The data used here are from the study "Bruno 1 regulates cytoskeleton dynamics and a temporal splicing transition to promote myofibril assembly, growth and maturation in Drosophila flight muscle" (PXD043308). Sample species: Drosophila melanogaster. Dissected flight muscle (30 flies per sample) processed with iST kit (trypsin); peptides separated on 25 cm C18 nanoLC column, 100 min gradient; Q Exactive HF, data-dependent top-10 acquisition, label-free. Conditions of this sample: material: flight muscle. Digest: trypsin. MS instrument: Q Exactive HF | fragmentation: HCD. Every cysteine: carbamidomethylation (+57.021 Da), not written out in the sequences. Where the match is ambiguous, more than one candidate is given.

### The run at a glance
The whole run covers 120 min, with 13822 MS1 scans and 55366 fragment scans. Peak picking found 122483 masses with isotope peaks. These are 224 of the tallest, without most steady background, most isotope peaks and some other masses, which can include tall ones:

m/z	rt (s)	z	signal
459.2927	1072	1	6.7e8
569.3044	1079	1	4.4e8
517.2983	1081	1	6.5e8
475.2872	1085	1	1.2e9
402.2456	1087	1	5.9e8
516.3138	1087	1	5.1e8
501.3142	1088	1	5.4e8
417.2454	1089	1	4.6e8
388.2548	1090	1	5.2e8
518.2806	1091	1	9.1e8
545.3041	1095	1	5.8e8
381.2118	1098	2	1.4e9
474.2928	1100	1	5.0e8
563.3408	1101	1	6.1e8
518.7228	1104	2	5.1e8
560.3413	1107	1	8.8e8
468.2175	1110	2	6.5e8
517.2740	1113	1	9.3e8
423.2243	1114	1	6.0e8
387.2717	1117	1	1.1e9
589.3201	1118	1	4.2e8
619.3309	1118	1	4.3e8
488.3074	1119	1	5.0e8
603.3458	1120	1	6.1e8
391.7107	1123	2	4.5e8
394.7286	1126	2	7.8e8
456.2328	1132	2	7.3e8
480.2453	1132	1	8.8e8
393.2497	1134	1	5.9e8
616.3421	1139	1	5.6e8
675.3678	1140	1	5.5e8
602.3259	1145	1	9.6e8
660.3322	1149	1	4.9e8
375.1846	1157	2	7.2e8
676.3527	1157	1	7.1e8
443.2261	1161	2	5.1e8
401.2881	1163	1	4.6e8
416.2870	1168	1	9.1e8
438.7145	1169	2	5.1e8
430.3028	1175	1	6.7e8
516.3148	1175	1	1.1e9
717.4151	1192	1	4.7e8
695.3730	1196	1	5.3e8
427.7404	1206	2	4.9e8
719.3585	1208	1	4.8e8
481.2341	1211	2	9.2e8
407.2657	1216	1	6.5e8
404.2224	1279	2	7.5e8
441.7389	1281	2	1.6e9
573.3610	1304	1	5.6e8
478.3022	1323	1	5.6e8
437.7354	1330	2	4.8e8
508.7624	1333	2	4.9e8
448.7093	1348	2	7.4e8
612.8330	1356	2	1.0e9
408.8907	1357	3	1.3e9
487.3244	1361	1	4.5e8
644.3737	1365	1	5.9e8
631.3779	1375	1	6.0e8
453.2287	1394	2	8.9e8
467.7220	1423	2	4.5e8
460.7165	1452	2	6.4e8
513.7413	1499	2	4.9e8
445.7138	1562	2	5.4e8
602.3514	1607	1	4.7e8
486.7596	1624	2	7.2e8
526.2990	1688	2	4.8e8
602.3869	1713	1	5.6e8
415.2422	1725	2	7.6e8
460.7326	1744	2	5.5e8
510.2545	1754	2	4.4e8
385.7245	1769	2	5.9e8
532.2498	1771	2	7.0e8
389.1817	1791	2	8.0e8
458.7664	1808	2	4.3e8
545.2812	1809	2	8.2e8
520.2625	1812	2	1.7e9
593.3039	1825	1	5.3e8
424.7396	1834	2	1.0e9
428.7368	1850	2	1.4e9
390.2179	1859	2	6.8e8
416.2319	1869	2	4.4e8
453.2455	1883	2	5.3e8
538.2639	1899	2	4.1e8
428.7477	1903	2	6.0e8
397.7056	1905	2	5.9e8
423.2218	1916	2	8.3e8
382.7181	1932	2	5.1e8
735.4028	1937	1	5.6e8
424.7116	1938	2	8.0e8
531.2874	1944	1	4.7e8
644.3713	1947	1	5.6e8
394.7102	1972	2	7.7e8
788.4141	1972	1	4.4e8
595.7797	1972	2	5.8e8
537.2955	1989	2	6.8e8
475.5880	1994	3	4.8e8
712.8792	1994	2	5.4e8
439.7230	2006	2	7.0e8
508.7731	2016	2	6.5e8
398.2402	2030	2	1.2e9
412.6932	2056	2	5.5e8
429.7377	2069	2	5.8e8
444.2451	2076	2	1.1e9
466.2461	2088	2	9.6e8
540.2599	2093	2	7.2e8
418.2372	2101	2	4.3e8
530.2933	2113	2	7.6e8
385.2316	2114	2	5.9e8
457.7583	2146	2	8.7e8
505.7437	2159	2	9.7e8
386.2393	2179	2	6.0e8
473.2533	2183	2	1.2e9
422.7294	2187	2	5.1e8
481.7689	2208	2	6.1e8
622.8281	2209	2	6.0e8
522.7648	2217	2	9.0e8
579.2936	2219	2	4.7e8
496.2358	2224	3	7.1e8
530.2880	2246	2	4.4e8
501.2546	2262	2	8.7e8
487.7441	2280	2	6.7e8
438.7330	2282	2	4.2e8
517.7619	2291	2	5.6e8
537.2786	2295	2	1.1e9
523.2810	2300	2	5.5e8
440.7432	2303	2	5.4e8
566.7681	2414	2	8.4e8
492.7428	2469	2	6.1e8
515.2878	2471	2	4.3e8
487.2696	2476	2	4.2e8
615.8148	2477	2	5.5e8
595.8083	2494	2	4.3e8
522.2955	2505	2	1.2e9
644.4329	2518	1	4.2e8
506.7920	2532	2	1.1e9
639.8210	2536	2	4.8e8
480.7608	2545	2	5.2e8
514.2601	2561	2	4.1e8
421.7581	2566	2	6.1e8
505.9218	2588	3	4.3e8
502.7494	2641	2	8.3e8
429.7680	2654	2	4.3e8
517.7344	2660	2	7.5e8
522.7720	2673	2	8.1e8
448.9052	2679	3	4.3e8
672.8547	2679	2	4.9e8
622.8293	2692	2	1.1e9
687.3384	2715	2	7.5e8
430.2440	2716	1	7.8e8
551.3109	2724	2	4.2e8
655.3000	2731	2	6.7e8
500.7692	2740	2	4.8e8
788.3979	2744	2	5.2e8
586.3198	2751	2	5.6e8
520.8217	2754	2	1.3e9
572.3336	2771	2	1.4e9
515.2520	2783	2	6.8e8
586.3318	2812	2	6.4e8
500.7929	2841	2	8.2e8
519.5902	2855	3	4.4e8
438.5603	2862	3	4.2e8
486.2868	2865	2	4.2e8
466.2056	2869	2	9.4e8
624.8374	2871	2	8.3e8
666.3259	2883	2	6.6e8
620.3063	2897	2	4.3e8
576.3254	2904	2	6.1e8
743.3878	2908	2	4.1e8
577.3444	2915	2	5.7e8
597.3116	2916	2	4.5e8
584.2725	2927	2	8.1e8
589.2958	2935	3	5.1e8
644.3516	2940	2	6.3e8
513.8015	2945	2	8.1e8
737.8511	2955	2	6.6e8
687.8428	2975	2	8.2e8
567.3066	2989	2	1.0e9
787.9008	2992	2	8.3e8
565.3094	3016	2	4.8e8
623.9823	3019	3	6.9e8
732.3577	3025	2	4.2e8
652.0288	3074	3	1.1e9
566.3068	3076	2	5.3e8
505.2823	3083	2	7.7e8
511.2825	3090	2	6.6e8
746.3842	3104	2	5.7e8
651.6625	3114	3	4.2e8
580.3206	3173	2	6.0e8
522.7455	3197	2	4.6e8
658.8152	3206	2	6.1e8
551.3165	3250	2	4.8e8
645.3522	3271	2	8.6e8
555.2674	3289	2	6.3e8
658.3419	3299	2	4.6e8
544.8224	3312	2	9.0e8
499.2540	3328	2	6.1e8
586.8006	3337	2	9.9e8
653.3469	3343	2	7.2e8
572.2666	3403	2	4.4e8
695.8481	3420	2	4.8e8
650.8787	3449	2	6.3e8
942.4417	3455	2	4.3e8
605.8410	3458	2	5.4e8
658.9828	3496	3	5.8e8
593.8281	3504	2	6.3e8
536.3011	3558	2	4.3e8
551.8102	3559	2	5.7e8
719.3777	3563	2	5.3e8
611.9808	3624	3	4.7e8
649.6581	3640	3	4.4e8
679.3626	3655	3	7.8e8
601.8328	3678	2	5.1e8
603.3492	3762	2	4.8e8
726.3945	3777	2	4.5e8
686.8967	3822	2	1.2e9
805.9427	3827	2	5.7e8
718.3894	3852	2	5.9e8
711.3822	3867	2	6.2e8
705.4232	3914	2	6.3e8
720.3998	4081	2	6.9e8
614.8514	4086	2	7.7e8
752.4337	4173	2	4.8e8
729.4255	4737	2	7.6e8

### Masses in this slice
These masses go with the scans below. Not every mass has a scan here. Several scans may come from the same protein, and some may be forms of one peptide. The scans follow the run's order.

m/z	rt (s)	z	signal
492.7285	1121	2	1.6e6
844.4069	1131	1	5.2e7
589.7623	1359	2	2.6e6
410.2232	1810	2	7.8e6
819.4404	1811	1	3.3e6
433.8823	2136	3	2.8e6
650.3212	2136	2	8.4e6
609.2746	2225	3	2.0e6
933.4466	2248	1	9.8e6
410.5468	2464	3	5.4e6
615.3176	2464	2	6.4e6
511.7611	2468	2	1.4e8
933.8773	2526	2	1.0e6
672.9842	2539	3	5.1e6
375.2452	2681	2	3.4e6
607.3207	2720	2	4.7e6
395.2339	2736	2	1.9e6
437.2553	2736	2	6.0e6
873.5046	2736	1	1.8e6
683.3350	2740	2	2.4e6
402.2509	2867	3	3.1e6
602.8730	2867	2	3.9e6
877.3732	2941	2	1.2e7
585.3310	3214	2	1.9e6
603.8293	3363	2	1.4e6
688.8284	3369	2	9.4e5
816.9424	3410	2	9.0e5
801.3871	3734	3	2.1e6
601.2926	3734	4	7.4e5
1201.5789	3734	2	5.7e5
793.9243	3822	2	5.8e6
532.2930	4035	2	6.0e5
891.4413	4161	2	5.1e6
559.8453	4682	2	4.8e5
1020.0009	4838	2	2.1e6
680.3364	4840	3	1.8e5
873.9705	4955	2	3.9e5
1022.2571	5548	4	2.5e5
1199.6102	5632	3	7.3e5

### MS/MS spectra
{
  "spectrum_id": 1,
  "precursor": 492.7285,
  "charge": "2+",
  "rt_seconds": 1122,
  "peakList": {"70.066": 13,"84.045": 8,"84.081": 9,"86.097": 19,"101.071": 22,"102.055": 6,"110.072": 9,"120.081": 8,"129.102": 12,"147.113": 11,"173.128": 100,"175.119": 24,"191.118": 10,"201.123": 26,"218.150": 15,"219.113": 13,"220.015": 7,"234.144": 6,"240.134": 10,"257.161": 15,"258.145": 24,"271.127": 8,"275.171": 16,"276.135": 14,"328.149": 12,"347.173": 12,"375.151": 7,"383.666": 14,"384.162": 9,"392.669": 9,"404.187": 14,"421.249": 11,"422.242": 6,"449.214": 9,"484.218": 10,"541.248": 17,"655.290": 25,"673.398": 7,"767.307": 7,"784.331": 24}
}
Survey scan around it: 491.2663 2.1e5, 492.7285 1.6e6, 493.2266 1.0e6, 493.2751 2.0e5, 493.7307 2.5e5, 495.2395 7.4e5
Fragment matches:
- 175.119: y1 +R
- 404.187: y3 +ND
- 541.248: y4 +H
- 271.127: y4^2
- 655.290: y5 +N
- 328.149: y5^2
- 784.331: y6 +E
- 392.669: y6^2
- 449.214: y7^2 +L
- 201.123: b2 +SL
- 767.307: y6-NH3
- 383.666: y6-H2O^2
- 173.128: a2
- 484.218: precursor-NH3^2
- 84.045: Imm-E-H2O
- 86.097: Imm-L/I
- 102.055: Imm-E
- 110.072: Imm-H
Peptide call: SLENHNDR (near certain, 99%)
Source protein: Klaroid protein (koi, A0A0B4KEE4)

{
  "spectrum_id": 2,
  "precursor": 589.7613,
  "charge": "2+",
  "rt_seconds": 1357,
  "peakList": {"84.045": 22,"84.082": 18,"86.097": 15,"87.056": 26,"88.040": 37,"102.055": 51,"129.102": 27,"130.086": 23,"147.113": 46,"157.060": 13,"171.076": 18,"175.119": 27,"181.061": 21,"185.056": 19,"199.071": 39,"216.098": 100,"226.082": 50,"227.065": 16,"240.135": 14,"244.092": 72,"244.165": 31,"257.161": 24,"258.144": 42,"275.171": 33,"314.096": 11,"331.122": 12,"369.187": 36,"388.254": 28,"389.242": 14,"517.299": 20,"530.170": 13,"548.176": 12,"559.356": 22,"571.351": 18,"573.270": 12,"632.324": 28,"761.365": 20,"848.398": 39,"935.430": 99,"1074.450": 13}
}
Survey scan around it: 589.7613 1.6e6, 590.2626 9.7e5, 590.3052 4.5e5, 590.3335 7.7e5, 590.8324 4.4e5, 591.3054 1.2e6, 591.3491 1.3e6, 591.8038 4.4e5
Fragment matches:
- 147.113: y1 +K
- 275.171: y2 +Q
- 388.254: y3 +I
- 517.299: y4 +E
- 632.324: y5 +D
- 761.365: y6 +E
- 848.398: y7 +S
- 935.430: y8 +S
- 244.092: b2 +NE
- 331.122: b3 +S
- 129.102: y1-H2O
- 130.086: y1-NH3
- 257.161: y2-H2O
- 258.144: y2-NH3
- 226.082: b2-H2O
- 227.065: b2-NH3
- 314.096: b3-NH3
- 530.170: b5-NH3
- 87.056: a1
- 216.098: a2
- 84.045: Imm-E-H2O
- 84.082: Imm-K-NH3
- 86.097: Imm-L/I
- 88.040: Imm-D
- 102.055: Imm-E
Peptide call: NESSEDEIQK (near certain, 99%)
Source protein: Complex III assembly factor LYRM7 (A2VES4)

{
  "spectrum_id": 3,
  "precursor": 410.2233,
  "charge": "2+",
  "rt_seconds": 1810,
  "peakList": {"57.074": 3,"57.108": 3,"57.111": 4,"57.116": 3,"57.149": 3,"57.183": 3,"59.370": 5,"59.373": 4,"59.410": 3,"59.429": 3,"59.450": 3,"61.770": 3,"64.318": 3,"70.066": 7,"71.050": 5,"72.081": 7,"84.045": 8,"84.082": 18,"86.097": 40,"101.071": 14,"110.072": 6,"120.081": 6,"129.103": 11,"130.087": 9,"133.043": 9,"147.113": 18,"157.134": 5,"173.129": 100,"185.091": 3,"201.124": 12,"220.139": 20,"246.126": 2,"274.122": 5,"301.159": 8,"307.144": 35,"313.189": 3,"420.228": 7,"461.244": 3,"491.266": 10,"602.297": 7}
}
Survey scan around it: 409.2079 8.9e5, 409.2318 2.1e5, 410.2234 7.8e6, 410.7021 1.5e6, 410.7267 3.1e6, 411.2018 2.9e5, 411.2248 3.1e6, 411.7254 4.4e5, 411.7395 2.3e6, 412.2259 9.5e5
Fragment matches:
- 147.113: y1 +K
- 307.144: y2 +C
- 420.228: y3 +I
- 491.266: y4 +A
- 201.124: b2 +SL
- 129.103: y1-H2O
- 130.087: y1-NH3
- 602.297: y5-NH3
- 173.129: a2
- 246.126: internal IC-CO
- 274.122: internal IC
- 313.189: internal LQA
- 84.045: Imm-Q-NH3
- 84.082: Imm-K-NH3
- 86.097: Imm-L/I
- 101.071: Imm-Q
- 133.043: Imm-C(cam)
Peptide call: SLQAICK (near certain, 99%)
Source protein: (S)-3-amino-2-methylpropionate transaminase (Gabat, Q8MYV0)

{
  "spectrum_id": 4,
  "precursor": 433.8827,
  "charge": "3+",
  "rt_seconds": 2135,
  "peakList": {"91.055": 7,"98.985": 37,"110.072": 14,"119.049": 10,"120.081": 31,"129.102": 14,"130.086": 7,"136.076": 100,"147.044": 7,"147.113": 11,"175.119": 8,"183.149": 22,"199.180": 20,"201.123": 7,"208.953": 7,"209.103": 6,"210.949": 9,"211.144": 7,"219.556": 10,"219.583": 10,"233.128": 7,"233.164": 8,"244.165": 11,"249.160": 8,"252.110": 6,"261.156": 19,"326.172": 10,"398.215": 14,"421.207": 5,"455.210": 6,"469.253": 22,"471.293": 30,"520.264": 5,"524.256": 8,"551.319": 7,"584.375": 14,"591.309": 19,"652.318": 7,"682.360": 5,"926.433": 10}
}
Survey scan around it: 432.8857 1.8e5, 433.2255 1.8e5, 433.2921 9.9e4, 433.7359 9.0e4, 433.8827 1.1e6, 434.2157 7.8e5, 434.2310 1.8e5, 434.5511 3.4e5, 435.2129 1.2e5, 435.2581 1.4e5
Fragment matches:
- 147.113: y1 +K
- 261.156: y2 +N
- 398.215: y3 +H
- 469.253: y4 +A
- 682.360: y6 +NV
- 926.433: y8 +DE
- 520.264: y9^2 +L
- 129.102: y1-H2O
- 130.086: y1-NH3
- 455.210: y8-NH3^2
- 233.128: a2
- 326.172: internal PLD
- 110.072: Imm-H
- 136.076: Imm-Y
Peptide call: YPLDENVAHNK (near certain, 99%)
Source protein: (S)-3-amino-2-methylpropionate transaminase (Gabat, Q8MYV0)

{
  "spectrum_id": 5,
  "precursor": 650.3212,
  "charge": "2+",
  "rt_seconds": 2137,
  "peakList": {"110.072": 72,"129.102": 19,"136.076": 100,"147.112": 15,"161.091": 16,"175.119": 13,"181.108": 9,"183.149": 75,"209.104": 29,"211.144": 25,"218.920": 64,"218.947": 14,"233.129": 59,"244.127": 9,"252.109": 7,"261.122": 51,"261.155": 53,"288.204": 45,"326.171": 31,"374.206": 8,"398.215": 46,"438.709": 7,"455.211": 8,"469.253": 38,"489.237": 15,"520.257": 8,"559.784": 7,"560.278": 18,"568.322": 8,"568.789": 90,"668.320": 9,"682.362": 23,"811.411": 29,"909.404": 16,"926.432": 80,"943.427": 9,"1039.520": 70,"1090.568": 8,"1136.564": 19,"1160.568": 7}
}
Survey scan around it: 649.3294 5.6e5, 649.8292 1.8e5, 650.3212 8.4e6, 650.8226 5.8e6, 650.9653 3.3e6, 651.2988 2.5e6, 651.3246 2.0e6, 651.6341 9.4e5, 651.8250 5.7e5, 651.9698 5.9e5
The same neutral mass as scan 4, in a different charge state and at about the same time. Shared peaks include that scan's y1, y2, y3, y4, y6, y8 and y9^2.
Fragment matches:
- 147.112: y1 +K
- 261.155: y2 +N
- 398.215: y3 +H
- 469.253: y4 +A
- 568.322: y5 +V
- 682.362: y6 +N
- 811.411: y7 +E
- 926.432: y8 +D
- 1039.520: y9 +L
- 520.257: y9^2
- 1136.564: y10 +P
- 568.789: y10^2
- 261.122: b2 +YP
- 374.206: b3 +L
- 489.237: b4 +D
- 129.102: y1-H2O
- 244.127: y2-NH3
- 909.404: y8-NH3
- 455.211: y8-NH3^2
- 559.784: y10-H2O^2
- 560.278: y10-NH3^2
- 233.129: a2
- 181.108: internal AH-CO
- 183.149: internal PL-CO
- 209.104: internal AH
- 211.144: internal PL
- 252.109: internal HN
- 326.171: internal PLD
- 668.320: internal PLDENV
- 110.072: Imm-H
- 136.076: Imm-Y
Peptide call: YPLDENVAHNK (near certain, 99%)
Source protein: (S)-3-amino-2-methylpropionate transaminase (Gabat, Q8MYV0)

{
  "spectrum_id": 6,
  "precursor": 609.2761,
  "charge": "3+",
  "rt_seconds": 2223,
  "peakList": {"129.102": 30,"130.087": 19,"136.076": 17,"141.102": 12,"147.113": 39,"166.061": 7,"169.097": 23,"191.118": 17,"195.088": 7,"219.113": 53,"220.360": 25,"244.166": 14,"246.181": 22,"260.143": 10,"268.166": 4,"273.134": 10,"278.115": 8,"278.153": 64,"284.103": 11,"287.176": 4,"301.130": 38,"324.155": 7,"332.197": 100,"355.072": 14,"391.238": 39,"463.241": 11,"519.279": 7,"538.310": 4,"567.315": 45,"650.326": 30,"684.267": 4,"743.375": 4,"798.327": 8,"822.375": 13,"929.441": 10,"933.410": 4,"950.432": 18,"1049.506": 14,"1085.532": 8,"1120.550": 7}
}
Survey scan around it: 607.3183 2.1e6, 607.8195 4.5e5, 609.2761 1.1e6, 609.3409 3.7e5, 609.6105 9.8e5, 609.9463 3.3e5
Fragment matches:
- 147.113: y1 +K
- 246.181: y2 +V
- 519.279: y5 +TGD
- 260.143: y5^2
- 743.375: y7 +SH
- 929.441: y9 +AD
- 1085.532: y11 +GV
- 301.130: b2 +YH
- 798.327: b6
- 129.102: y1-H2O
- 130.087: y1-NH3
- 950.432: b8-H2O
- 273.134: a2
- 136.076: Imm-Y
Peptide call: YHYNYGVADSHTGDVK (near certain, 99%)
Source protein: a variant or close relative of GEO11286p1 (CG7072, Q5U126)

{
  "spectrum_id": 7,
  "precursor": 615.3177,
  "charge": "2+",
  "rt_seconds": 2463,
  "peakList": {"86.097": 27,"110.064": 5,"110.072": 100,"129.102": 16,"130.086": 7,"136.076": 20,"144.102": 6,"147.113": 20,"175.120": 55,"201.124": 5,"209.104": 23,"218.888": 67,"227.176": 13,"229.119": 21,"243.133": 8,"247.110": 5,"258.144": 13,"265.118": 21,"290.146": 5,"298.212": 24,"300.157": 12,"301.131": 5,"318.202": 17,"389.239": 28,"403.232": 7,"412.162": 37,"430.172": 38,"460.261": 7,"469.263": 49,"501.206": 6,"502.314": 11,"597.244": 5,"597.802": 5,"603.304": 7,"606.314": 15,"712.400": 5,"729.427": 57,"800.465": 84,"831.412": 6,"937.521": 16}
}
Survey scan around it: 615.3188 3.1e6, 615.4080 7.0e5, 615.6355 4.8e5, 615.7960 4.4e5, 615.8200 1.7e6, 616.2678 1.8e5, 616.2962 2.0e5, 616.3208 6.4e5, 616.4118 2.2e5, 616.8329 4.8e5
Fragment matches:
- 175.120: y1 +R
- 290.146: y2 +D
- 403.232: y3 +L
- 729.427: y6 +NIV
- 800.465: y7 +A
- 937.521: y8 +H
- 469.263: y8^2
- 430.172: b3 +EYH
- 501.206: b4 +A
- 712.400: y6-NH3
- 460.261: y8-H2O^2
- 412.162: b3-H2O
- 597.244: b5-H2O
- 265.118: a2
- 606.314: precursor-H2O^2
- 201.124: internal LD-CO
- 209.104: internal HA
- 229.119: internal LD
- 301.131: internal YH
- 86.097: Imm-L/I
- 110.072: Imm-H
- 136.076: Imm-Y
Peptide call: EYHANIVLDR (near certain, 99%)
Source protein: (S)-3-amino-2-methylpropionate transaminase (Gabat, Q8MYV0)

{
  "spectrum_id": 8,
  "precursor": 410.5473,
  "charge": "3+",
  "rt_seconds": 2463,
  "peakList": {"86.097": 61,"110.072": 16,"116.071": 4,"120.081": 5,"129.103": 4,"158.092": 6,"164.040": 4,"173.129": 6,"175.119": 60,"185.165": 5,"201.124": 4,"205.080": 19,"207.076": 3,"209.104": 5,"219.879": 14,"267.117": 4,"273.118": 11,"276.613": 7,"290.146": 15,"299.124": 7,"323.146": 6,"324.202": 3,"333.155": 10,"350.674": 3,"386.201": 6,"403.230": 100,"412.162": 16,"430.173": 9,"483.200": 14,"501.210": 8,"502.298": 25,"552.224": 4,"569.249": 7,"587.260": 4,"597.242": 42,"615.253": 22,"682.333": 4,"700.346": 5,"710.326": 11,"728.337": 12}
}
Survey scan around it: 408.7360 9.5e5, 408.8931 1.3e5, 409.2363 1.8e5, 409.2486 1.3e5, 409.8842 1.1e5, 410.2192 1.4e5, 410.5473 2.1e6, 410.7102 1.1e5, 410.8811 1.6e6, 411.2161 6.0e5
Same neutral mass as scan 7, at another charge and at about the same time. Recurring here: that scan's b3, b4, y1, y2 and y3.
Fragment matches:
- 175.119: y1 +R
- 290.146: y2 +D
- 403.230: y3 +L
- 502.298: y4 +V
- 430.173: b3 +EYH
- 501.210: b4 +A
- 615.253: b5 +N
- 728.337: b6 +I
- 158.092: y1-NH3
- 273.118: y2-NH3
- 386.201: y3-NH3
- 412.162: b3-H2O
- 483.200: b4-H2O
- 597.242: b5-H2O
- 299.124: b5-H2O^2
- 710.326: b6-H2O
- 587.260: a5
- 700.346: a6
- 209.104: internal HA
- 323.146: internal HAN
- 86.097: Imm-L/I
- 110.072: Imm-H
Peptide call: EYHANIVLDR (near certain, 99%)
Source protein: (S)-3-amino-2-methylpropionate transaminase (Gabat, Q8MYV0)

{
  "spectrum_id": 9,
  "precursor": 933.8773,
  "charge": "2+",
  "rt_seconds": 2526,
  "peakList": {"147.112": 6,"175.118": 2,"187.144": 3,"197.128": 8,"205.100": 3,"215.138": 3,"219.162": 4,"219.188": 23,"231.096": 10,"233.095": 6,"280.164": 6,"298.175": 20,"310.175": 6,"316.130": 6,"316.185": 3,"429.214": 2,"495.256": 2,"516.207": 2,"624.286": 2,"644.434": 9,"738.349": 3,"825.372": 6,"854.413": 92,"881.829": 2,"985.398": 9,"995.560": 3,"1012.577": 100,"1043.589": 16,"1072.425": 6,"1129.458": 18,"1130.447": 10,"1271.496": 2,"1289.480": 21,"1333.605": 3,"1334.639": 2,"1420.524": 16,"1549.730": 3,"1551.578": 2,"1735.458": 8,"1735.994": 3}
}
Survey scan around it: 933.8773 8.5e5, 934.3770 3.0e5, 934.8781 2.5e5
Fragment matches:
- 147.112: y1 +K
- 310.175: y2 +Y
- 495.256: y4 +NA
- 738.349: y6 +NE
- 825.372: y7 +S
- 985.398: y8 +C
- 1072.425: y9 +S
- 1129.458: y10 +G
- 1289.480: y11 +C
- 1420.524: y12 +M
- 1551.578: y13 +M
- 215.138: b2 +IT
- 316.185: b3 +T
- 197.128: b2-H2O
- 298.175: b3-H2O
- 429.214: b4-H2O
- 187.144: a2
Peptide call: ITTMMCGSCSNENAYK (near certain, 99%)
Source protein: (S)-3-amino-2-methylpropionate transaminase (Gabat, Q8MYV0)

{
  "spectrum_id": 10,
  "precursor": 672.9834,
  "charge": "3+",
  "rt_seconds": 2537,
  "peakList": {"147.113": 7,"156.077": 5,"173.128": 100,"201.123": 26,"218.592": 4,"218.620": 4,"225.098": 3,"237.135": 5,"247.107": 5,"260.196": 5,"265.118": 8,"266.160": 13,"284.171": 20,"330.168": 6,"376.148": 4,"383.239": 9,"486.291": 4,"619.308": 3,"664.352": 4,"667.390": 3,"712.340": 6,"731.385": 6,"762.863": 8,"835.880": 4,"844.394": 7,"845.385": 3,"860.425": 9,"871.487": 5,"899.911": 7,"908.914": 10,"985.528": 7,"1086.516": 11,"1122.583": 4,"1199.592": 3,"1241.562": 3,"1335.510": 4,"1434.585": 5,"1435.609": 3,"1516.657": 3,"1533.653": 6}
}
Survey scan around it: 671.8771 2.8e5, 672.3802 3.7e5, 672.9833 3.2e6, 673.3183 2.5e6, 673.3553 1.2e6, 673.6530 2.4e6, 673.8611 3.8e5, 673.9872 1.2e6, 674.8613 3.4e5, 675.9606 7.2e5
Fragment matches:
- 147.113: y1 +K
- 284.171: y2 +H
- 383.239: y3 +V
- 667.390: y6 +NAV
- 871.487: y8 +GF
- 985.528: y9 +N
- 1122.583: y10 +H
- 619.308: y11^2 +D
- 712.340: y13^2 +AD
- 762.863: y14^2 +T
- 844.394: y15^2 +Y
- 908.914: y16^2 +E
- 201.123: b2 +TV
- 330.168: b3 +E
- 266.160: y2-H2O
- 835.880: y15-NH3^2
- 899.911: y16-H2O^2
- 173.128: a2
- 237.135: internal VH
- 247.107: internal YT-H2O
- 265.118: internal YT
Peptide call: TVEYTADDHNGFNAVVHK (near certain, 99%)
Source protein: a variant or close relative of GEO11286p1 (CG7072, Q5U126)

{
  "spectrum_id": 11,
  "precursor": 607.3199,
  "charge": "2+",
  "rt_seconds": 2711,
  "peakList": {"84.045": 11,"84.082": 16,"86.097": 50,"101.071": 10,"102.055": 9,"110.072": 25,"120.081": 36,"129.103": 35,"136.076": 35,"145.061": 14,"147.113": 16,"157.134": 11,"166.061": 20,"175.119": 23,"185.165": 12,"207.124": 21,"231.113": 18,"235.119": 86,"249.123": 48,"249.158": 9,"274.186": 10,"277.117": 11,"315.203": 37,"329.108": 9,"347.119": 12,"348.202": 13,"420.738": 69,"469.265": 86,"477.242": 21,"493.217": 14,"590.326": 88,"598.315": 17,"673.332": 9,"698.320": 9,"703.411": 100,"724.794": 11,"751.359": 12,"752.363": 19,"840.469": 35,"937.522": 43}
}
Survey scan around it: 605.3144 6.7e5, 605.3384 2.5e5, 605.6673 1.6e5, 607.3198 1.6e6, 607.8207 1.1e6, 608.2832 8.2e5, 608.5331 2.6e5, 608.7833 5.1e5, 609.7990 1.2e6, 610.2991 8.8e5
Fragment matches:
- 175.119: y1 +R
- 477.242: y4 +NST
- 590.326: y5 +L
- 703.411: y6 +I
- 840.469: y7 +H
- 420.738: y7^2
- 937.522: y8 +P
- 469.265: y8^2
- 277.117: b2 +EF
- 493.217: b4-H2O
- 102.055: a1
- 249.123: a2
- 598.315: precursor-H2O^2
- 207.124: internal PH-CO
- 235.119: internal PH
- 348.202: internal PHI
- 84.045: Imm-E-H2O
- 86.097: Imm-L/I
- 110.072: Imm-H
- 120.081: Imm-F
Peptide call: EFPHILNSTR (near certain, 99%)
Source protein: (S)-3-amino-2-methylpropionate transaminase (Gabat, Q8MYV0)

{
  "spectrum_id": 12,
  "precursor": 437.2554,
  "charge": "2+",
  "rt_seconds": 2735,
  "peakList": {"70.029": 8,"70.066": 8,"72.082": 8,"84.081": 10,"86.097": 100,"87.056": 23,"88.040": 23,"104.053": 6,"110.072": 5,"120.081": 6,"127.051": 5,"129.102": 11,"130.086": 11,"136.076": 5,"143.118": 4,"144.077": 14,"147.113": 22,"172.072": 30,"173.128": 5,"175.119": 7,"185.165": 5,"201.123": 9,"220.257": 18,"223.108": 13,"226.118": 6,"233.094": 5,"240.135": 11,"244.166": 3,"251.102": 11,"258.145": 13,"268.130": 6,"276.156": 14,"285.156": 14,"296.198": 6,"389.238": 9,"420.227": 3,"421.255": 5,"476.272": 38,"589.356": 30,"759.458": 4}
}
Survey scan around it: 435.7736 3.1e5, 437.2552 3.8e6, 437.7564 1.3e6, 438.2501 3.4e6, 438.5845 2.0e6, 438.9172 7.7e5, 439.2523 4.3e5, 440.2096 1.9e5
Fragment matches:
- 147.113: y1 +K
- 276.156: y2 +E
- 389.238: y3 +L
- 476.272: y4 +S
- 589.356: y5 +L
- 759.458: y7 +GL
- 172.072: b2 +NG
- 285.156: b3 +L
- 129.102: y1-H2O
- 130.086: y1-NH3
- 258.145: y2-H2O
- 268.130: b3-NH3
- 87.056: a1
- 144.077: a2
- 173.128: internal LS-CO
- 201.123: internal LS
- 84.081: Imm-K-NH3
- 86.097: Imm-L/I
Peptide call: NGLLSLEK (near certain, 99%)
Source protein: (S)-3-amino-2-methylpropionate transaminase (Gabat, Q8MYV0)

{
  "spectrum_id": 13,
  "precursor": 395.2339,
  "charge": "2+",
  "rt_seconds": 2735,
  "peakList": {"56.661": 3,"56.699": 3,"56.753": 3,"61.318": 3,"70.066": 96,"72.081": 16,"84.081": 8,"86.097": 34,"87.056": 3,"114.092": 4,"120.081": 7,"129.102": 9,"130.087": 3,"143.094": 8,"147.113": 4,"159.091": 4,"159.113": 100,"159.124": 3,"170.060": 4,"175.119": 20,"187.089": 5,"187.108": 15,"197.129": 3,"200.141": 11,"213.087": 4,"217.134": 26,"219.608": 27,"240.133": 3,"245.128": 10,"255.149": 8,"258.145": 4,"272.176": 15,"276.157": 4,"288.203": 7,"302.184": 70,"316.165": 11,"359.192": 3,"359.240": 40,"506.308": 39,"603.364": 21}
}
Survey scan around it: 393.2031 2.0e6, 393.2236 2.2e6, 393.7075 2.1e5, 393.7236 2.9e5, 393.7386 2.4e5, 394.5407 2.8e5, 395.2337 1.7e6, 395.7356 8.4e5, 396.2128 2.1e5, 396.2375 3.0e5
Fragment matches:
- 175.119: y1 +R
- 288.203: y2 +I
- 359.240: y3 +A
- 506.308: y4 +F
- 603.364: y5 +P
- 302.184: y5^2
- 187.108: b2 +SV
- 159.113: a2
- 197.129: internal VP
- 217.134: internal PF-CO
- 245.128: internal PF
- 316.165: internal PFA
- 70.066: Imm-P
- 72.081: Imm-V
- 86.097: Imm-L/I
- 120.081: Imm-F
Peptide call: SVPFAIR (near certain, 98%)
Source protein: SAM50-like protein CG7639 (CG7639, Q9V784)

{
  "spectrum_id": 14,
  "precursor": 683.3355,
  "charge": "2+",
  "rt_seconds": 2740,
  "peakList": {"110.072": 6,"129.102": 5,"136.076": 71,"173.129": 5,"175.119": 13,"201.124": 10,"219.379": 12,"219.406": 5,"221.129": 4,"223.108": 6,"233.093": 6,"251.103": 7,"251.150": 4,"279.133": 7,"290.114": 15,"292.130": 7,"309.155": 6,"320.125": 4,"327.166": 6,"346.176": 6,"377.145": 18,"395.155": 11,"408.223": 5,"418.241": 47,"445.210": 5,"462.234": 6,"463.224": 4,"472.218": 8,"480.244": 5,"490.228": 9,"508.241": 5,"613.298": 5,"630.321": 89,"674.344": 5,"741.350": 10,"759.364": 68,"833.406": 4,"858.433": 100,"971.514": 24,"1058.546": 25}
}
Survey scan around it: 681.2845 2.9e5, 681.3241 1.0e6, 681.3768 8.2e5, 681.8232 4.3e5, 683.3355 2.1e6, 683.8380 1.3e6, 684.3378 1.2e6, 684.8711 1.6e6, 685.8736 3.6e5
Fragment matches:
- 175.119: y1 +R
- 418.241: y4 +GSV
- 630.321: y6 +PD
- 759.364: y7 +E
- 858.433: y8 +V
- 971.514: y9 +L
- 1058.546: y10 +S
- 395.155: b4
- 508.241: b5 +L
- 833.406: b8 +VEP
- 613.298: y6-NH3
- 741.350: y7-H2O
- 290.114: b3-H2O
- 377.145: b4-H2O
- 490.228: b5-H2O
- 480.244: a5
- 173.129: internal SL-CO
- 201.124: internal SL
- 223.108: internal SY-CO
- 233.093: internal SY-H2O
- 251.103: internal SY
- 136.076: Imm-Y
Peptide call: GSYSLVEPDGSVR (near certain, 99%)
Source protein: a variant or close relative of GEO11286p1 (CG7072, Q5U126)

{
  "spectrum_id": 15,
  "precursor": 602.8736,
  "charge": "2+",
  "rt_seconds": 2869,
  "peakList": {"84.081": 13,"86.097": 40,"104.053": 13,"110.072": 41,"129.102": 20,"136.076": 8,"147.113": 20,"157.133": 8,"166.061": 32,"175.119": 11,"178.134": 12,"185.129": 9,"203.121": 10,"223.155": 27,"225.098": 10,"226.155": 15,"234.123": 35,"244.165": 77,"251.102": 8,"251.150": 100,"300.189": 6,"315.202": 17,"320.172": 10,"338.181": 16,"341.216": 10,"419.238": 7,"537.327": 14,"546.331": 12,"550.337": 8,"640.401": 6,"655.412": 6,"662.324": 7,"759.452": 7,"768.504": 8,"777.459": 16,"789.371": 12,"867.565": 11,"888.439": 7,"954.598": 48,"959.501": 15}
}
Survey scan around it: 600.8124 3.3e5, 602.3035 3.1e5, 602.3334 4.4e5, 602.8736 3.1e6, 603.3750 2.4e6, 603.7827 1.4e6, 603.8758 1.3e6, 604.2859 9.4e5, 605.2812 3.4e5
Fragment matches:
- 147.113: y1 +K
- 244.165: y2 +P
- 315.202: y3 +A
- 655.412: y6 +LNI
- 768.504: y7 +L
- 867.565: y8 +V
- 954.598: y9 +S
- 546.331: y10^2 +H
- 251.150: b2 +LH
- 338.181: b3 +S
- 550.337: b5 +VL
- 777.459: b7 +LN
- 129.102: y1-H2O
- 226.155: y2-H2O
- 537.327: y10-H2O^2
- 320.172: b3-H2O
- 419.238: b4-H2O
- 759.452: b7-H2O
- 223.155: a2
- 157.133: internal IA-CO
- 185.129: internal IA
- 225.098: internal HS
- 300.189: internal SVL
- 341.216: internal LLN
- 84.081: Imm-K-NH3
- 86.097: Imm-L/I
- 110.072: Imm-H
Peptide call: LHSVLLNIAPK (near certain, 99%)
Source protein: (S)-3-amino-2-methylpropionate transaminase (Gabat, Q8MYV0)

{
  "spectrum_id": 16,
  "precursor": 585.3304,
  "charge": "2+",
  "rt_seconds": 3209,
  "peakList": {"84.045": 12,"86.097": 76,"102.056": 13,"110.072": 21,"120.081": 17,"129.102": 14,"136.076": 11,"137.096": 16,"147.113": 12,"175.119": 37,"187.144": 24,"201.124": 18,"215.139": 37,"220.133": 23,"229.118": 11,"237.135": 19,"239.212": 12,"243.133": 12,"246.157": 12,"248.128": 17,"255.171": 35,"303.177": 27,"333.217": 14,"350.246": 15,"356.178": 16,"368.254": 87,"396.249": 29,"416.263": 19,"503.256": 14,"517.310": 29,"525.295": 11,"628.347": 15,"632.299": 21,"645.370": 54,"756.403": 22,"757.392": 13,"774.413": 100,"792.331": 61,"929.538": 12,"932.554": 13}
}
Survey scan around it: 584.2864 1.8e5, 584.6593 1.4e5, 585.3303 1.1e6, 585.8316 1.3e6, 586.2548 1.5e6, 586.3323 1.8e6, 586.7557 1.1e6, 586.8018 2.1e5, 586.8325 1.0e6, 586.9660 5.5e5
Fragment matches: nothing assigned
Peptide call: unknown

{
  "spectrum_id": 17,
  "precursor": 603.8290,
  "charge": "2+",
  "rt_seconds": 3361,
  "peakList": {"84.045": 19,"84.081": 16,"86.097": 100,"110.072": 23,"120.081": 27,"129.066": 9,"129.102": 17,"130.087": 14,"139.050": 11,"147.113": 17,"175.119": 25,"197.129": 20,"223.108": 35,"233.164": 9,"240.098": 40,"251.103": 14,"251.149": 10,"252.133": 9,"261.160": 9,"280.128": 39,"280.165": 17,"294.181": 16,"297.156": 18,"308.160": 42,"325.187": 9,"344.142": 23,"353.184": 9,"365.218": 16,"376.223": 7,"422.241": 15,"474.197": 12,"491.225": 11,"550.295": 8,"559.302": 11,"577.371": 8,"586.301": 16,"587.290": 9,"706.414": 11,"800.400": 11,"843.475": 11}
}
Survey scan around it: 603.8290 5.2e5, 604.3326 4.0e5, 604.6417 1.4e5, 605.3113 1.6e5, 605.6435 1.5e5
Fragment matches:
- 147.113: y1 +K
- 294.181: y2 +F
- 577.371: y5 +LGI
- 706.414: y6 +E
- 843.475: y7 +H
- 422.241: y7^2
- 251.103: b2 +SY
- 800.400: b7
- 129.102: y1-H2O
- 130.087: y1-NH3
- 223.108: a2
- 233.164: internal IF-CO
- 251.149: internal LH
- 261.160: internal IF
- 84.045: Imm-E-H2O
- 84.081: Imm-K-NH3
- 86.097: Imm-L/I
- 110.072: Imm-H
- 120.081: Imm-F
Peptide call: SYLHELGIFK (near certain, 99%)
Source protein: SAM50-like protein CG7639 (CG7639, Q9V784)

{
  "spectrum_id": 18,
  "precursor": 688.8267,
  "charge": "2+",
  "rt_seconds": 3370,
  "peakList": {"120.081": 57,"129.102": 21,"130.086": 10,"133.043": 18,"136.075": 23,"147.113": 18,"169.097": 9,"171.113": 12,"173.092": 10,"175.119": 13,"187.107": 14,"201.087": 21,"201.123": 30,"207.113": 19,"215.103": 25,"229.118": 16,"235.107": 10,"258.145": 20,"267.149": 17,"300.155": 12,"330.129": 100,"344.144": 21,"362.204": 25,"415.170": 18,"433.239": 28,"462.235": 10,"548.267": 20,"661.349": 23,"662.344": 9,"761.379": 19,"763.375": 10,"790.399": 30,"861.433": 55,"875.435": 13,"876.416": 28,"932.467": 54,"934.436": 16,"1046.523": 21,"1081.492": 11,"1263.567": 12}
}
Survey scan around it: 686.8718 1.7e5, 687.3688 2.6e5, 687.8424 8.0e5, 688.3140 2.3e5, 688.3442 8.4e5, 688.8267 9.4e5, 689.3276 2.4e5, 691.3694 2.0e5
Fragment matches:
- 147.113: y1 +K
- 462.235: y3 +WE
- 761.379: y6 +GLE
- 876.416: y7 +D
- 1046.523: y9 +GI
- 1263.567: y11 +GC
- 171.113: b2 +IG
- 129.102: y1-H2O
- 130.086: y1-NH3
- 258.145: y2-H2O
- 133.043: Imm-C(cam)
Peptide call: IGCGIDGLEWEK (near certain, 99%)
Source protein: ADP-ribose glycohydrolase OARD1 (Targ1, Q8IPU1)
Another precursor seems to contribute: VDDLAAELDASQK, 2+, precursor 687.84. Ions: b2 215.103, b3 330.129, y3 362.204, y4 433.239, y5 548.267, y6 661.349, y7 790.399, y8 861.433, y9 932.467

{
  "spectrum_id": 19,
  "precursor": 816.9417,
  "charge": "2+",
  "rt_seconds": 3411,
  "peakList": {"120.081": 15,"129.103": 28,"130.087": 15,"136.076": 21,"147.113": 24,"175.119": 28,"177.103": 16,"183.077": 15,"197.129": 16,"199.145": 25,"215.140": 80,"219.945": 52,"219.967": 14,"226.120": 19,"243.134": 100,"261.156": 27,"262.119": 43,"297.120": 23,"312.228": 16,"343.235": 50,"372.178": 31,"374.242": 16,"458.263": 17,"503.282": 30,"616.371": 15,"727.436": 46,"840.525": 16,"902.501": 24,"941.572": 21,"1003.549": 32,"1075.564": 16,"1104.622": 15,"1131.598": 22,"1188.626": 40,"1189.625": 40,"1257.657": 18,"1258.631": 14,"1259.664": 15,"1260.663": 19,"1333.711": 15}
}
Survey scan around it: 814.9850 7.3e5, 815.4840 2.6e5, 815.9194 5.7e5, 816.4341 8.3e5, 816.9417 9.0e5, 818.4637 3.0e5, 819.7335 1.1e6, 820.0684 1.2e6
Fragment matches:
- 147.113: y1 +K
- 343.235: y3 +PV
- 458.263: y4 +D
- 727.436: y7 +GLV
- 840.525: y8 +I
- 941.572: y9 +T
- 1104.622: y10 +Y
- 1333.711: y12 +ND
- 129.103: y1-H2O
- 130.087: y1-NH3
- 136.076: Imm-Y
Peptide call: VAQNDYTIGLVDPVK picked at isotope +1 (near certain, 99%)
Source protein: Endonuclease G inhibitor, isoform A (EndoGI, Q9V3V9)

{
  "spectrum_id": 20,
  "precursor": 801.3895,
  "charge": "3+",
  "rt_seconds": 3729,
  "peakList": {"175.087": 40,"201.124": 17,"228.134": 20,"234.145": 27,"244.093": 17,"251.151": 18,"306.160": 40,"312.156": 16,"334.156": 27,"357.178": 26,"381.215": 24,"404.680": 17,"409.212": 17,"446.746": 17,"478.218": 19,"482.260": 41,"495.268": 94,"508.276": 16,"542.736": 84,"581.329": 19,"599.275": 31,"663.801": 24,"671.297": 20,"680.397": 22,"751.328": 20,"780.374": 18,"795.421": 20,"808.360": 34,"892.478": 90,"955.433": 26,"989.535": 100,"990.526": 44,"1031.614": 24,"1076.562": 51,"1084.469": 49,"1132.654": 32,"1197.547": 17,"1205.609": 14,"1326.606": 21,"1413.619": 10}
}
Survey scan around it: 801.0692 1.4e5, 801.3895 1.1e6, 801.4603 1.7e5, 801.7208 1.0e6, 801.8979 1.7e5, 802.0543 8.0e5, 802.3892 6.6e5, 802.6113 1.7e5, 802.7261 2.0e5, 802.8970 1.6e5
Fragment matches:
- 234.145: y2 +SK
- 381.215: y3 +F
- 482.260: y4 +T
- 581.329: y5 +V
- 680.397: y6 +V
- 795.421: y7 +D
- 892.478: y8 +P
- 446.746: y8^2
- 989.535: y9 +P
- 495.268: y9^2
- 1076.562: y10 +S
- 1205.609: y11 +E
- 334.156: b2 +FW
- 671.297: b5 +AHE
- 808.360: b6 +H
- 404.680: b6^2
- 955.433: b7 +F
- 478.218: b7^2
- 1084.469: b8 +E
- 542.736: b8^2
- 1197.547: b9 +L
- 599.275: b9^2
- 1326.606: b10 +E
- 663.801: b10^2
- 1413.619: b11 +S
- 306.160: a2
- 201.124: internal VT
- 312.156: internal PDV
- 409.212: internal PPDV
- 508.276: internal PPDVV
Peptide call: FWAHEHFELESPPDVVTFSK (near certain, 99%)
Source protein: (S)-3-amino-2-methylpropionate transaminase (Gabat, Q8MYV0)

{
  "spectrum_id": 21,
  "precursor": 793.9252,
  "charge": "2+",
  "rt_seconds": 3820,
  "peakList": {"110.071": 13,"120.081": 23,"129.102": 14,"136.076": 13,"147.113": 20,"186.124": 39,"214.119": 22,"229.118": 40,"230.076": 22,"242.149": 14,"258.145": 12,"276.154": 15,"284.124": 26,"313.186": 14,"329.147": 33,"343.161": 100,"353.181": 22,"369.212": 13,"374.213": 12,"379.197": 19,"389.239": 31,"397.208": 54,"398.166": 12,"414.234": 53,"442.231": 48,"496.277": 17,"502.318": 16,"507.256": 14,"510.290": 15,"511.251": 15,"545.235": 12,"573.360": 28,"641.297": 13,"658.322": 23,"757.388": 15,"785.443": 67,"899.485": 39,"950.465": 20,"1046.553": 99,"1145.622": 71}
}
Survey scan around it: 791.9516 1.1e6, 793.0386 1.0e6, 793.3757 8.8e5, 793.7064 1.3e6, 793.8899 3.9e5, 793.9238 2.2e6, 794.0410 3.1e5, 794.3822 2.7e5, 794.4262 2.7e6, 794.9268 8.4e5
Fragment matches:
- 147.113: y1 +K
- 276.154: y2 +E
- 389.239: y3 +I
- 502.318: y4 +I
- 573.360: y5 +A
- 785.443: y7 +PD
- 899.485: y8 +N
- 1046.553: y9 +F
- 1145.622: y10 +V
- 229.118: b2 +LD
- 343.161: b3 +N
- 442.231: b4 +V
- 129.102: y1-H2O
- 258.145: y2-H2O
- 414.234: a4
- 186.124: internal NV-CO
- 214.119: internal NV
- 230.076: internal DN
- 284.124: internal PDA
- 313.186: internal NVV
- 329.147: internal DNV
- 397.208: internal PDAI
- 398.166: internal NPDA
- 510.290: internal PDAII
- 120.081: Imm-F
Peptide call: LDNVVFNPDAIIEK (near certain, 99%)
Source protein: Complex III assembly factor LYRM7 (A2VES4)

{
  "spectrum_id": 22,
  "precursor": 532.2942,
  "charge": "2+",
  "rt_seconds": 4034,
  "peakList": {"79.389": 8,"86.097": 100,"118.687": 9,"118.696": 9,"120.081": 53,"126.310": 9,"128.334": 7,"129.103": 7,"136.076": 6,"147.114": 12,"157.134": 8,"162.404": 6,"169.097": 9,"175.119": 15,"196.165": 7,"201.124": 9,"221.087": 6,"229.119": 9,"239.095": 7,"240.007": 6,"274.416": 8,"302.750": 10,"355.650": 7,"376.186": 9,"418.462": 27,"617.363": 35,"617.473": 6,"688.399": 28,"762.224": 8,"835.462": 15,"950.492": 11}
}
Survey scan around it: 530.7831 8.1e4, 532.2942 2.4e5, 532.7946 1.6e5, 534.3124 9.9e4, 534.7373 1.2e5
Fragment matches:
- 175.119: y1 +R
- 617.363: y5
- 688.399: y6 +A
- 835.462: y7 +F
- 950.492: y8 +D
- 229.119: b2 +ID
- 376.186: b3 +F
- 201.124: a2
- 86.097: Imm-L/I
- 120.081: Imm-F
Peptide call: IDFASLLER (near certain, 99%)
Source protein: Klaroid protein (koi, A0A0B4KEE4)

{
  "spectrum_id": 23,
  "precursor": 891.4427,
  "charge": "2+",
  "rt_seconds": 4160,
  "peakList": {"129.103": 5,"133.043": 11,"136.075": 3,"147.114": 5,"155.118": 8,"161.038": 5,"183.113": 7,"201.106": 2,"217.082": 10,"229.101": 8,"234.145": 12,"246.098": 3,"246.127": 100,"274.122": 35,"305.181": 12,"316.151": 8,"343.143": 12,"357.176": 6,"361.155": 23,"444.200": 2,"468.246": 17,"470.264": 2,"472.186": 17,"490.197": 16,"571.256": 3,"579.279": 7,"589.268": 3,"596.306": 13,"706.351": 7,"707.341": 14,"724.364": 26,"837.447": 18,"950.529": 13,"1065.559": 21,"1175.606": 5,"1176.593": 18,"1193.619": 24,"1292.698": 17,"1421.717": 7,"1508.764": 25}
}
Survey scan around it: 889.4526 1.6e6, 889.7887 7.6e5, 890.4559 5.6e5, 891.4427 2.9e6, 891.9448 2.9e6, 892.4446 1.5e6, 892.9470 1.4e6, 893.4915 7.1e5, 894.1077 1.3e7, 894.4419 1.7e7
Fragment matches:
- 147.114: y1 +K
- 234.145: y2 +S
- 305.181: y3 +A
- 468.246: y4 +Y
- 596.306: y5 +Q
- 724.364: y6 +Q
- 837.447: y7 +I
- 950.529: y8 +L
- 1065.559: y9 +D
- 1193.619: y10 +Q
- 1292.698: y11 +V
- 1421.717: y12 +E
- 1508.764: y13 +S
- 274.122: b2 +CL
- 361.155: b3 +S
- 490.197: b4 +E
- 589.268: b5 +V
- 129.103: y1-H2O
- 579.279: y5-NH3
- 706.351: y6-H2O
- 707.341: y6-NH3
- 1175.606: y10-H2O
- 1176.593: y10-NH3
- 343.143: b3-H2O
- 472.186: b4-H2O
- 571.256: b5-H2O
- 133.043: a1
- 246.127: a2
- 217.082: internal SE
- 316.151: internal SEV
- 357.176: internal EVQ
- 470.264: internal QDLI
- 136.075: Imm-Y
Peptide call: CLSEVQDLIQQYASK (near certain, 99%)
Source protein: (S)-3-amino-2-methylpropionate transaminase (Gabat, Q8MYV0)

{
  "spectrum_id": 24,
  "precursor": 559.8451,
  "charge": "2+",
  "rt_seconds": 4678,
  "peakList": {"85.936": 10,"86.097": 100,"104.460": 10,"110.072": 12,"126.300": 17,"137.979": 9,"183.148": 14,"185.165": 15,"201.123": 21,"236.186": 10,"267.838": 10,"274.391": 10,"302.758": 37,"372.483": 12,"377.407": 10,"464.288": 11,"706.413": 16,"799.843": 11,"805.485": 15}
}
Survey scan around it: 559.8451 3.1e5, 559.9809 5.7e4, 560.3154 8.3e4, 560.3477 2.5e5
Fragment matches:
- 464.288: y4
- 706.413: y6 +EI
- 805.485: y7 +V
- 201.123: b2 +LS
- 86.097: Imm-L/I
Peptide call: LSLVEILGFK (very likely, 90%)
Source protein: Klaroid protein (koi, A0A0B4KEE4)

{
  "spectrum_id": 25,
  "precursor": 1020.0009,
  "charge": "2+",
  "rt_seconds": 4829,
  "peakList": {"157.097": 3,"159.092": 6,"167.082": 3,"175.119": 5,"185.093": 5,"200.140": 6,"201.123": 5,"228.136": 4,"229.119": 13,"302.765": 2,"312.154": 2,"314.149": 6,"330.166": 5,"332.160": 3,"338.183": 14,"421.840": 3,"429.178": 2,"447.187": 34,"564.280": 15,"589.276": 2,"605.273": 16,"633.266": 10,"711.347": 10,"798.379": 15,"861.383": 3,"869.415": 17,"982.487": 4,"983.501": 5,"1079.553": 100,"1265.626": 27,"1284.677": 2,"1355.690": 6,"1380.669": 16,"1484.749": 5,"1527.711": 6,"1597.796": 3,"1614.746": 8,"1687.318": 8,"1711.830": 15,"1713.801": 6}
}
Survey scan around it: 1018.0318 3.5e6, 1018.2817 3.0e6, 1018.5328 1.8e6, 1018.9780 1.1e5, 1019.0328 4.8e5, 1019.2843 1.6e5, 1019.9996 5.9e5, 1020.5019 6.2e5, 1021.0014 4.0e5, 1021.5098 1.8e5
Fragment matches:
- 175.119: y1 +R
- 338.183: y2 +Y
- 564.280: y4 +PE
- 711.347: y5 +F
- 798.379: y6 +S
- 869.415: y7 +A
- 982.487: y8 +I
- 1079.553: y9 +P
- 1265.626: y10 +W
- 1380.669: y11 +D
- 1527.711: y12 +F
- 1614.746: y13 +S
- 1711.830: y14 +P
- 229.119: b2 +LD
- 201.123: a2
- 157.097: internal PS-CO
- 167.082: internal PS-H2O
- 185.093: internal PS
- 312.154: internal DVP
- 314.149: internal PSF-H2O
- 332.160: internal PSF
- 447.187: internal PSFD
- 633.266: internal PSFDW
- 159.092: Imm-W
Peptide call: LDVPSFDWPIASFPEYR (near certain, 99%)
Source protein: (S)-3-amino-2-methylpropionate transaminase (Gabat, Q8MYV0)

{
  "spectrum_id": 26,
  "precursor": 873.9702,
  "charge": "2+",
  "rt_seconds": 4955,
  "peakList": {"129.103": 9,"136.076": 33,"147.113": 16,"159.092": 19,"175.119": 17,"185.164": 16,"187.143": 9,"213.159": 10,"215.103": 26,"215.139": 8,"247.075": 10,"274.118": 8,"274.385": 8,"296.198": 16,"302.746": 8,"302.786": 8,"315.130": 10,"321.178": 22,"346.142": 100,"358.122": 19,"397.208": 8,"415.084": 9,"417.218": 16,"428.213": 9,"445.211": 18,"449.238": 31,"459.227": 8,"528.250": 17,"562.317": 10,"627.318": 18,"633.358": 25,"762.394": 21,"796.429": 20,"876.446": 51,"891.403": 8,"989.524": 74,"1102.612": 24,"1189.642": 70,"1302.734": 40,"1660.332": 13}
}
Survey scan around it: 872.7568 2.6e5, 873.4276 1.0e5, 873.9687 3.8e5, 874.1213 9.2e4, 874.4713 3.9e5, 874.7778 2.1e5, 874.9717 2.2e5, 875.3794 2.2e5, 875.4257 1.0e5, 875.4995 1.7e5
Fragment matches:
- 147.113: y1 +K
- 321.178: y3 +SS
- 449.238: y4 +Q
- 562.317: y5 +I
- 633.358: y6 +A
- 762.394: y7 +E
- 876.446: y8 +N
- 989.524: y9 +L
- 1102.612: y10 +I
- 1189.642: y11 +S
- 1302.734: y12 +L
- 215.103: b2 +VD
- 346.142: b3 +M
- 445.211: b4 +V
- 129.103: y1-H2O
- 627.318: b6-H2O
- 417.218: a4
- 185.164: internal VL-CO
- 213.159: internal VL
- 247.075: internal DM
- 315.130: internal NEA
- 428.213: internal LNEA
- 459.227: internal DMVL
Peptide call: VDMVLSILNEAIQSSK (near certain, 99%)
Source protein: Alanine--glyoxylate aminotransferase (Agxt, Q9W3Z3)

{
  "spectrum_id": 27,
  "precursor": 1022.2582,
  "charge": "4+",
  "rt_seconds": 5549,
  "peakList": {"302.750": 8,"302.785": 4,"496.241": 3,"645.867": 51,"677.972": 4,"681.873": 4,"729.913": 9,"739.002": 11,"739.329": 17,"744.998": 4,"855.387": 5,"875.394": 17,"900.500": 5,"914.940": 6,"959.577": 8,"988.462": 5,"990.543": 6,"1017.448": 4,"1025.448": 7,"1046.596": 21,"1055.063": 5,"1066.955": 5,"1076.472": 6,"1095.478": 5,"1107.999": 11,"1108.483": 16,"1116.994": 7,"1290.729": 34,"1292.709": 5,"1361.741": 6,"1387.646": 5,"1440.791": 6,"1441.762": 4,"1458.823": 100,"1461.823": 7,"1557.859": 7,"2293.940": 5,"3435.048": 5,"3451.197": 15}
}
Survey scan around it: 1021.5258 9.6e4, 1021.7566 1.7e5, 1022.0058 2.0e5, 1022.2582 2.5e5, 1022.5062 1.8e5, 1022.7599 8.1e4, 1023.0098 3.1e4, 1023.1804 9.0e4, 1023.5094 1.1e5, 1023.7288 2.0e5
Fragment matches: nothing assigned
Peptide call: no peptide assigned

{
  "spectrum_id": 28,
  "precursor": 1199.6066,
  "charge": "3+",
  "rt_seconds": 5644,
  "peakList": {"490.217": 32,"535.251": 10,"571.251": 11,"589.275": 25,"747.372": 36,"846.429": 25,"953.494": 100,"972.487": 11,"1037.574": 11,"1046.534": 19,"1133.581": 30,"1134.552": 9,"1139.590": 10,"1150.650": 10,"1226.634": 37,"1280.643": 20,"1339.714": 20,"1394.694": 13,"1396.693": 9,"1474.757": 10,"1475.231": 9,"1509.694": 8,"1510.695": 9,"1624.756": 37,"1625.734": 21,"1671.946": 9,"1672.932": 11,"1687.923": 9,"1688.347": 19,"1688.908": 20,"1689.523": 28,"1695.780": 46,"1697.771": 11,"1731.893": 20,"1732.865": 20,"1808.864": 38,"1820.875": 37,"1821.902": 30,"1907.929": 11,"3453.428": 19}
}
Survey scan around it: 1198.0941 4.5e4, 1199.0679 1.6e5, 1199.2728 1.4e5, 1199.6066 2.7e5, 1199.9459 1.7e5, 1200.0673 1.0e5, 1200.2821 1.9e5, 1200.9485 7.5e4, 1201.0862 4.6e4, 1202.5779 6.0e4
Fragment matches:
- 953.494: y8
- 1139.590: y10 +SV
- 1226.634: y11 +S
- 1339.714: y12 +I
- 1731.893: y15 +YTQ
- 1474.757: y26^2
- 535.251: b5
Peptide call: SIGNYIYDVDGNILLDVYTQISSVPLGYNHPR picked at isotope +1 (long shot, 35%) / SIGNYIYDVDGNILLDVYTQ(deam)ISSVPLGYNHPR (long shot, 15%) / SIGNYIYDVDGN(deam)ILLDVYTQISSVPLGYNHPR (long shot, 10%)
Source protein: (S)-3-amino-2-methylpropionate transaminase (Gabat, Q8MYV0), if the peptide is right

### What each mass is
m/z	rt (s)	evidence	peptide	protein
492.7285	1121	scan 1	SLENHNDR	koi
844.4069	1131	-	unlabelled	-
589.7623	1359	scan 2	NESSEDEIQK	Complex III assembly factor LYRM7 (A2VES4)
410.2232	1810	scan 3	SLQAICK	Gabat
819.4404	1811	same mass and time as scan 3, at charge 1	SLQAICK	Gabat
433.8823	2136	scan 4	YPLDENVAHNK	Gabat
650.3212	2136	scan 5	YPLDENVAHNK	Gabat
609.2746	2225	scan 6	YHYNYGVADSHTGDVK	a variant or close relative of GEO11286p1 (Q5U126)
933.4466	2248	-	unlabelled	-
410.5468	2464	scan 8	EYHANIVLDR	Gabat
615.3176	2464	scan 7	EYHANIVLDR	Gabat
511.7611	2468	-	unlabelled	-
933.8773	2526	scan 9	ITTMMCGSCSNENAYK	Gabat
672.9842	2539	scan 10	TVEYTADDHNGFNAVVHK	a variant or close relative of GEO11286p1 (Q5U126)
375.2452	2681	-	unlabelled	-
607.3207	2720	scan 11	EFPHILNSTR	Gabat
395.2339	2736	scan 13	SVPFAIR	CG7639
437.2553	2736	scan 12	NGLLSLEK	Gabat
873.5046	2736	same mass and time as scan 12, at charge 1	NGLLSLEK	Gabat
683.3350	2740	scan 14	GSYSLVEPDGSVR	a variant or close relative of GEO11286p1 (Q5U126)
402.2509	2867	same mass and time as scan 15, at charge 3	LHSVLLNIAPK	Gabat
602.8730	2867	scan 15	LHSVLLNIAPK	Gabat
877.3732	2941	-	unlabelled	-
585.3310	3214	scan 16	unlabelled	-
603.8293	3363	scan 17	SYLHELGIFK	CG7639
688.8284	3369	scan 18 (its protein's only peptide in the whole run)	IGCGIDGLEWEK	Targ1 (rests on one peptide)
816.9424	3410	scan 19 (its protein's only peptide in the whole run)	VAQNDYTIGLVDPVK picked at isotope +1	EndoGI (rests on one peptide)
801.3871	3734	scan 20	FWAHEHFELESPPDVVTFSK	Gabat
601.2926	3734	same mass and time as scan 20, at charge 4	FWAHEHFELESPPDVVTFSK	Gabat
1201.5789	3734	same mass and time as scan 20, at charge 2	FWAHEHFELESPPDVVTFSK	Gabat
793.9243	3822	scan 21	LDNVVFNPDAIIEK	Complex III assembly factor LYRM7 (A2VES4)
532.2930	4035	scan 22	IDFASLLER	koi
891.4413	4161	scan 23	CLSEVQDLIQQYASK	Gabat
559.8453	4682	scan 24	LSLVEILGFK	koi
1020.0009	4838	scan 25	LDVPSFDWPIASFPEYR	Gabat
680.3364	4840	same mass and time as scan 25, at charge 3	LDVPSFDWPIASFPEYR	Gabat
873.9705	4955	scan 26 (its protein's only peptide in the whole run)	VDMVLSILNEAIQSSK	Agxt (rests on one peptide)
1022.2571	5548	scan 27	unlabelled	-
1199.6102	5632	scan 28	SIGNYIYDVDGNILLDVYTQISSVPLGYNHPR picked at isotope +1 (only a guess)	Gabat, if the peptide is right

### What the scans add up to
- Scans 1, 22 and 24: 3 peptides of Klaroid protein (koi, A0A0B4KEE4). These scans cover residues 197-204, 547-555 and 673-682 of its 965 residues.
- Scans 2 and 21: 2 peptides of Complex III assembly factor LYRM7 (A2VES4). These scans cover residues 47-56 and 94-107 of its 138 residues.
- Scans 3, 4, 5, 7, 8, 9, 11, 12, 15, 20, 23 and 25: 10 peptides of (S)-3-amino-2-methylpropionate transaminase (Gabat, Q8MYV0). These scans cover residues 131-141, 146-161, 224-251, 257-271, 298-304, 325-344, 404-421 and 469-478 of its 486 residues. Scan 28 may belong here too.
- Scans 6, 10 and 14: 3 peptides of GEO11286p1 (CG7072, Q5U126) or of its close relatives.
- Scans 13 and 17: 2 peptides of SAM50-like protein CG7639 (CG7639, Q9V784). These scans cover residues 66-75 and 227-233 of its 443 residues.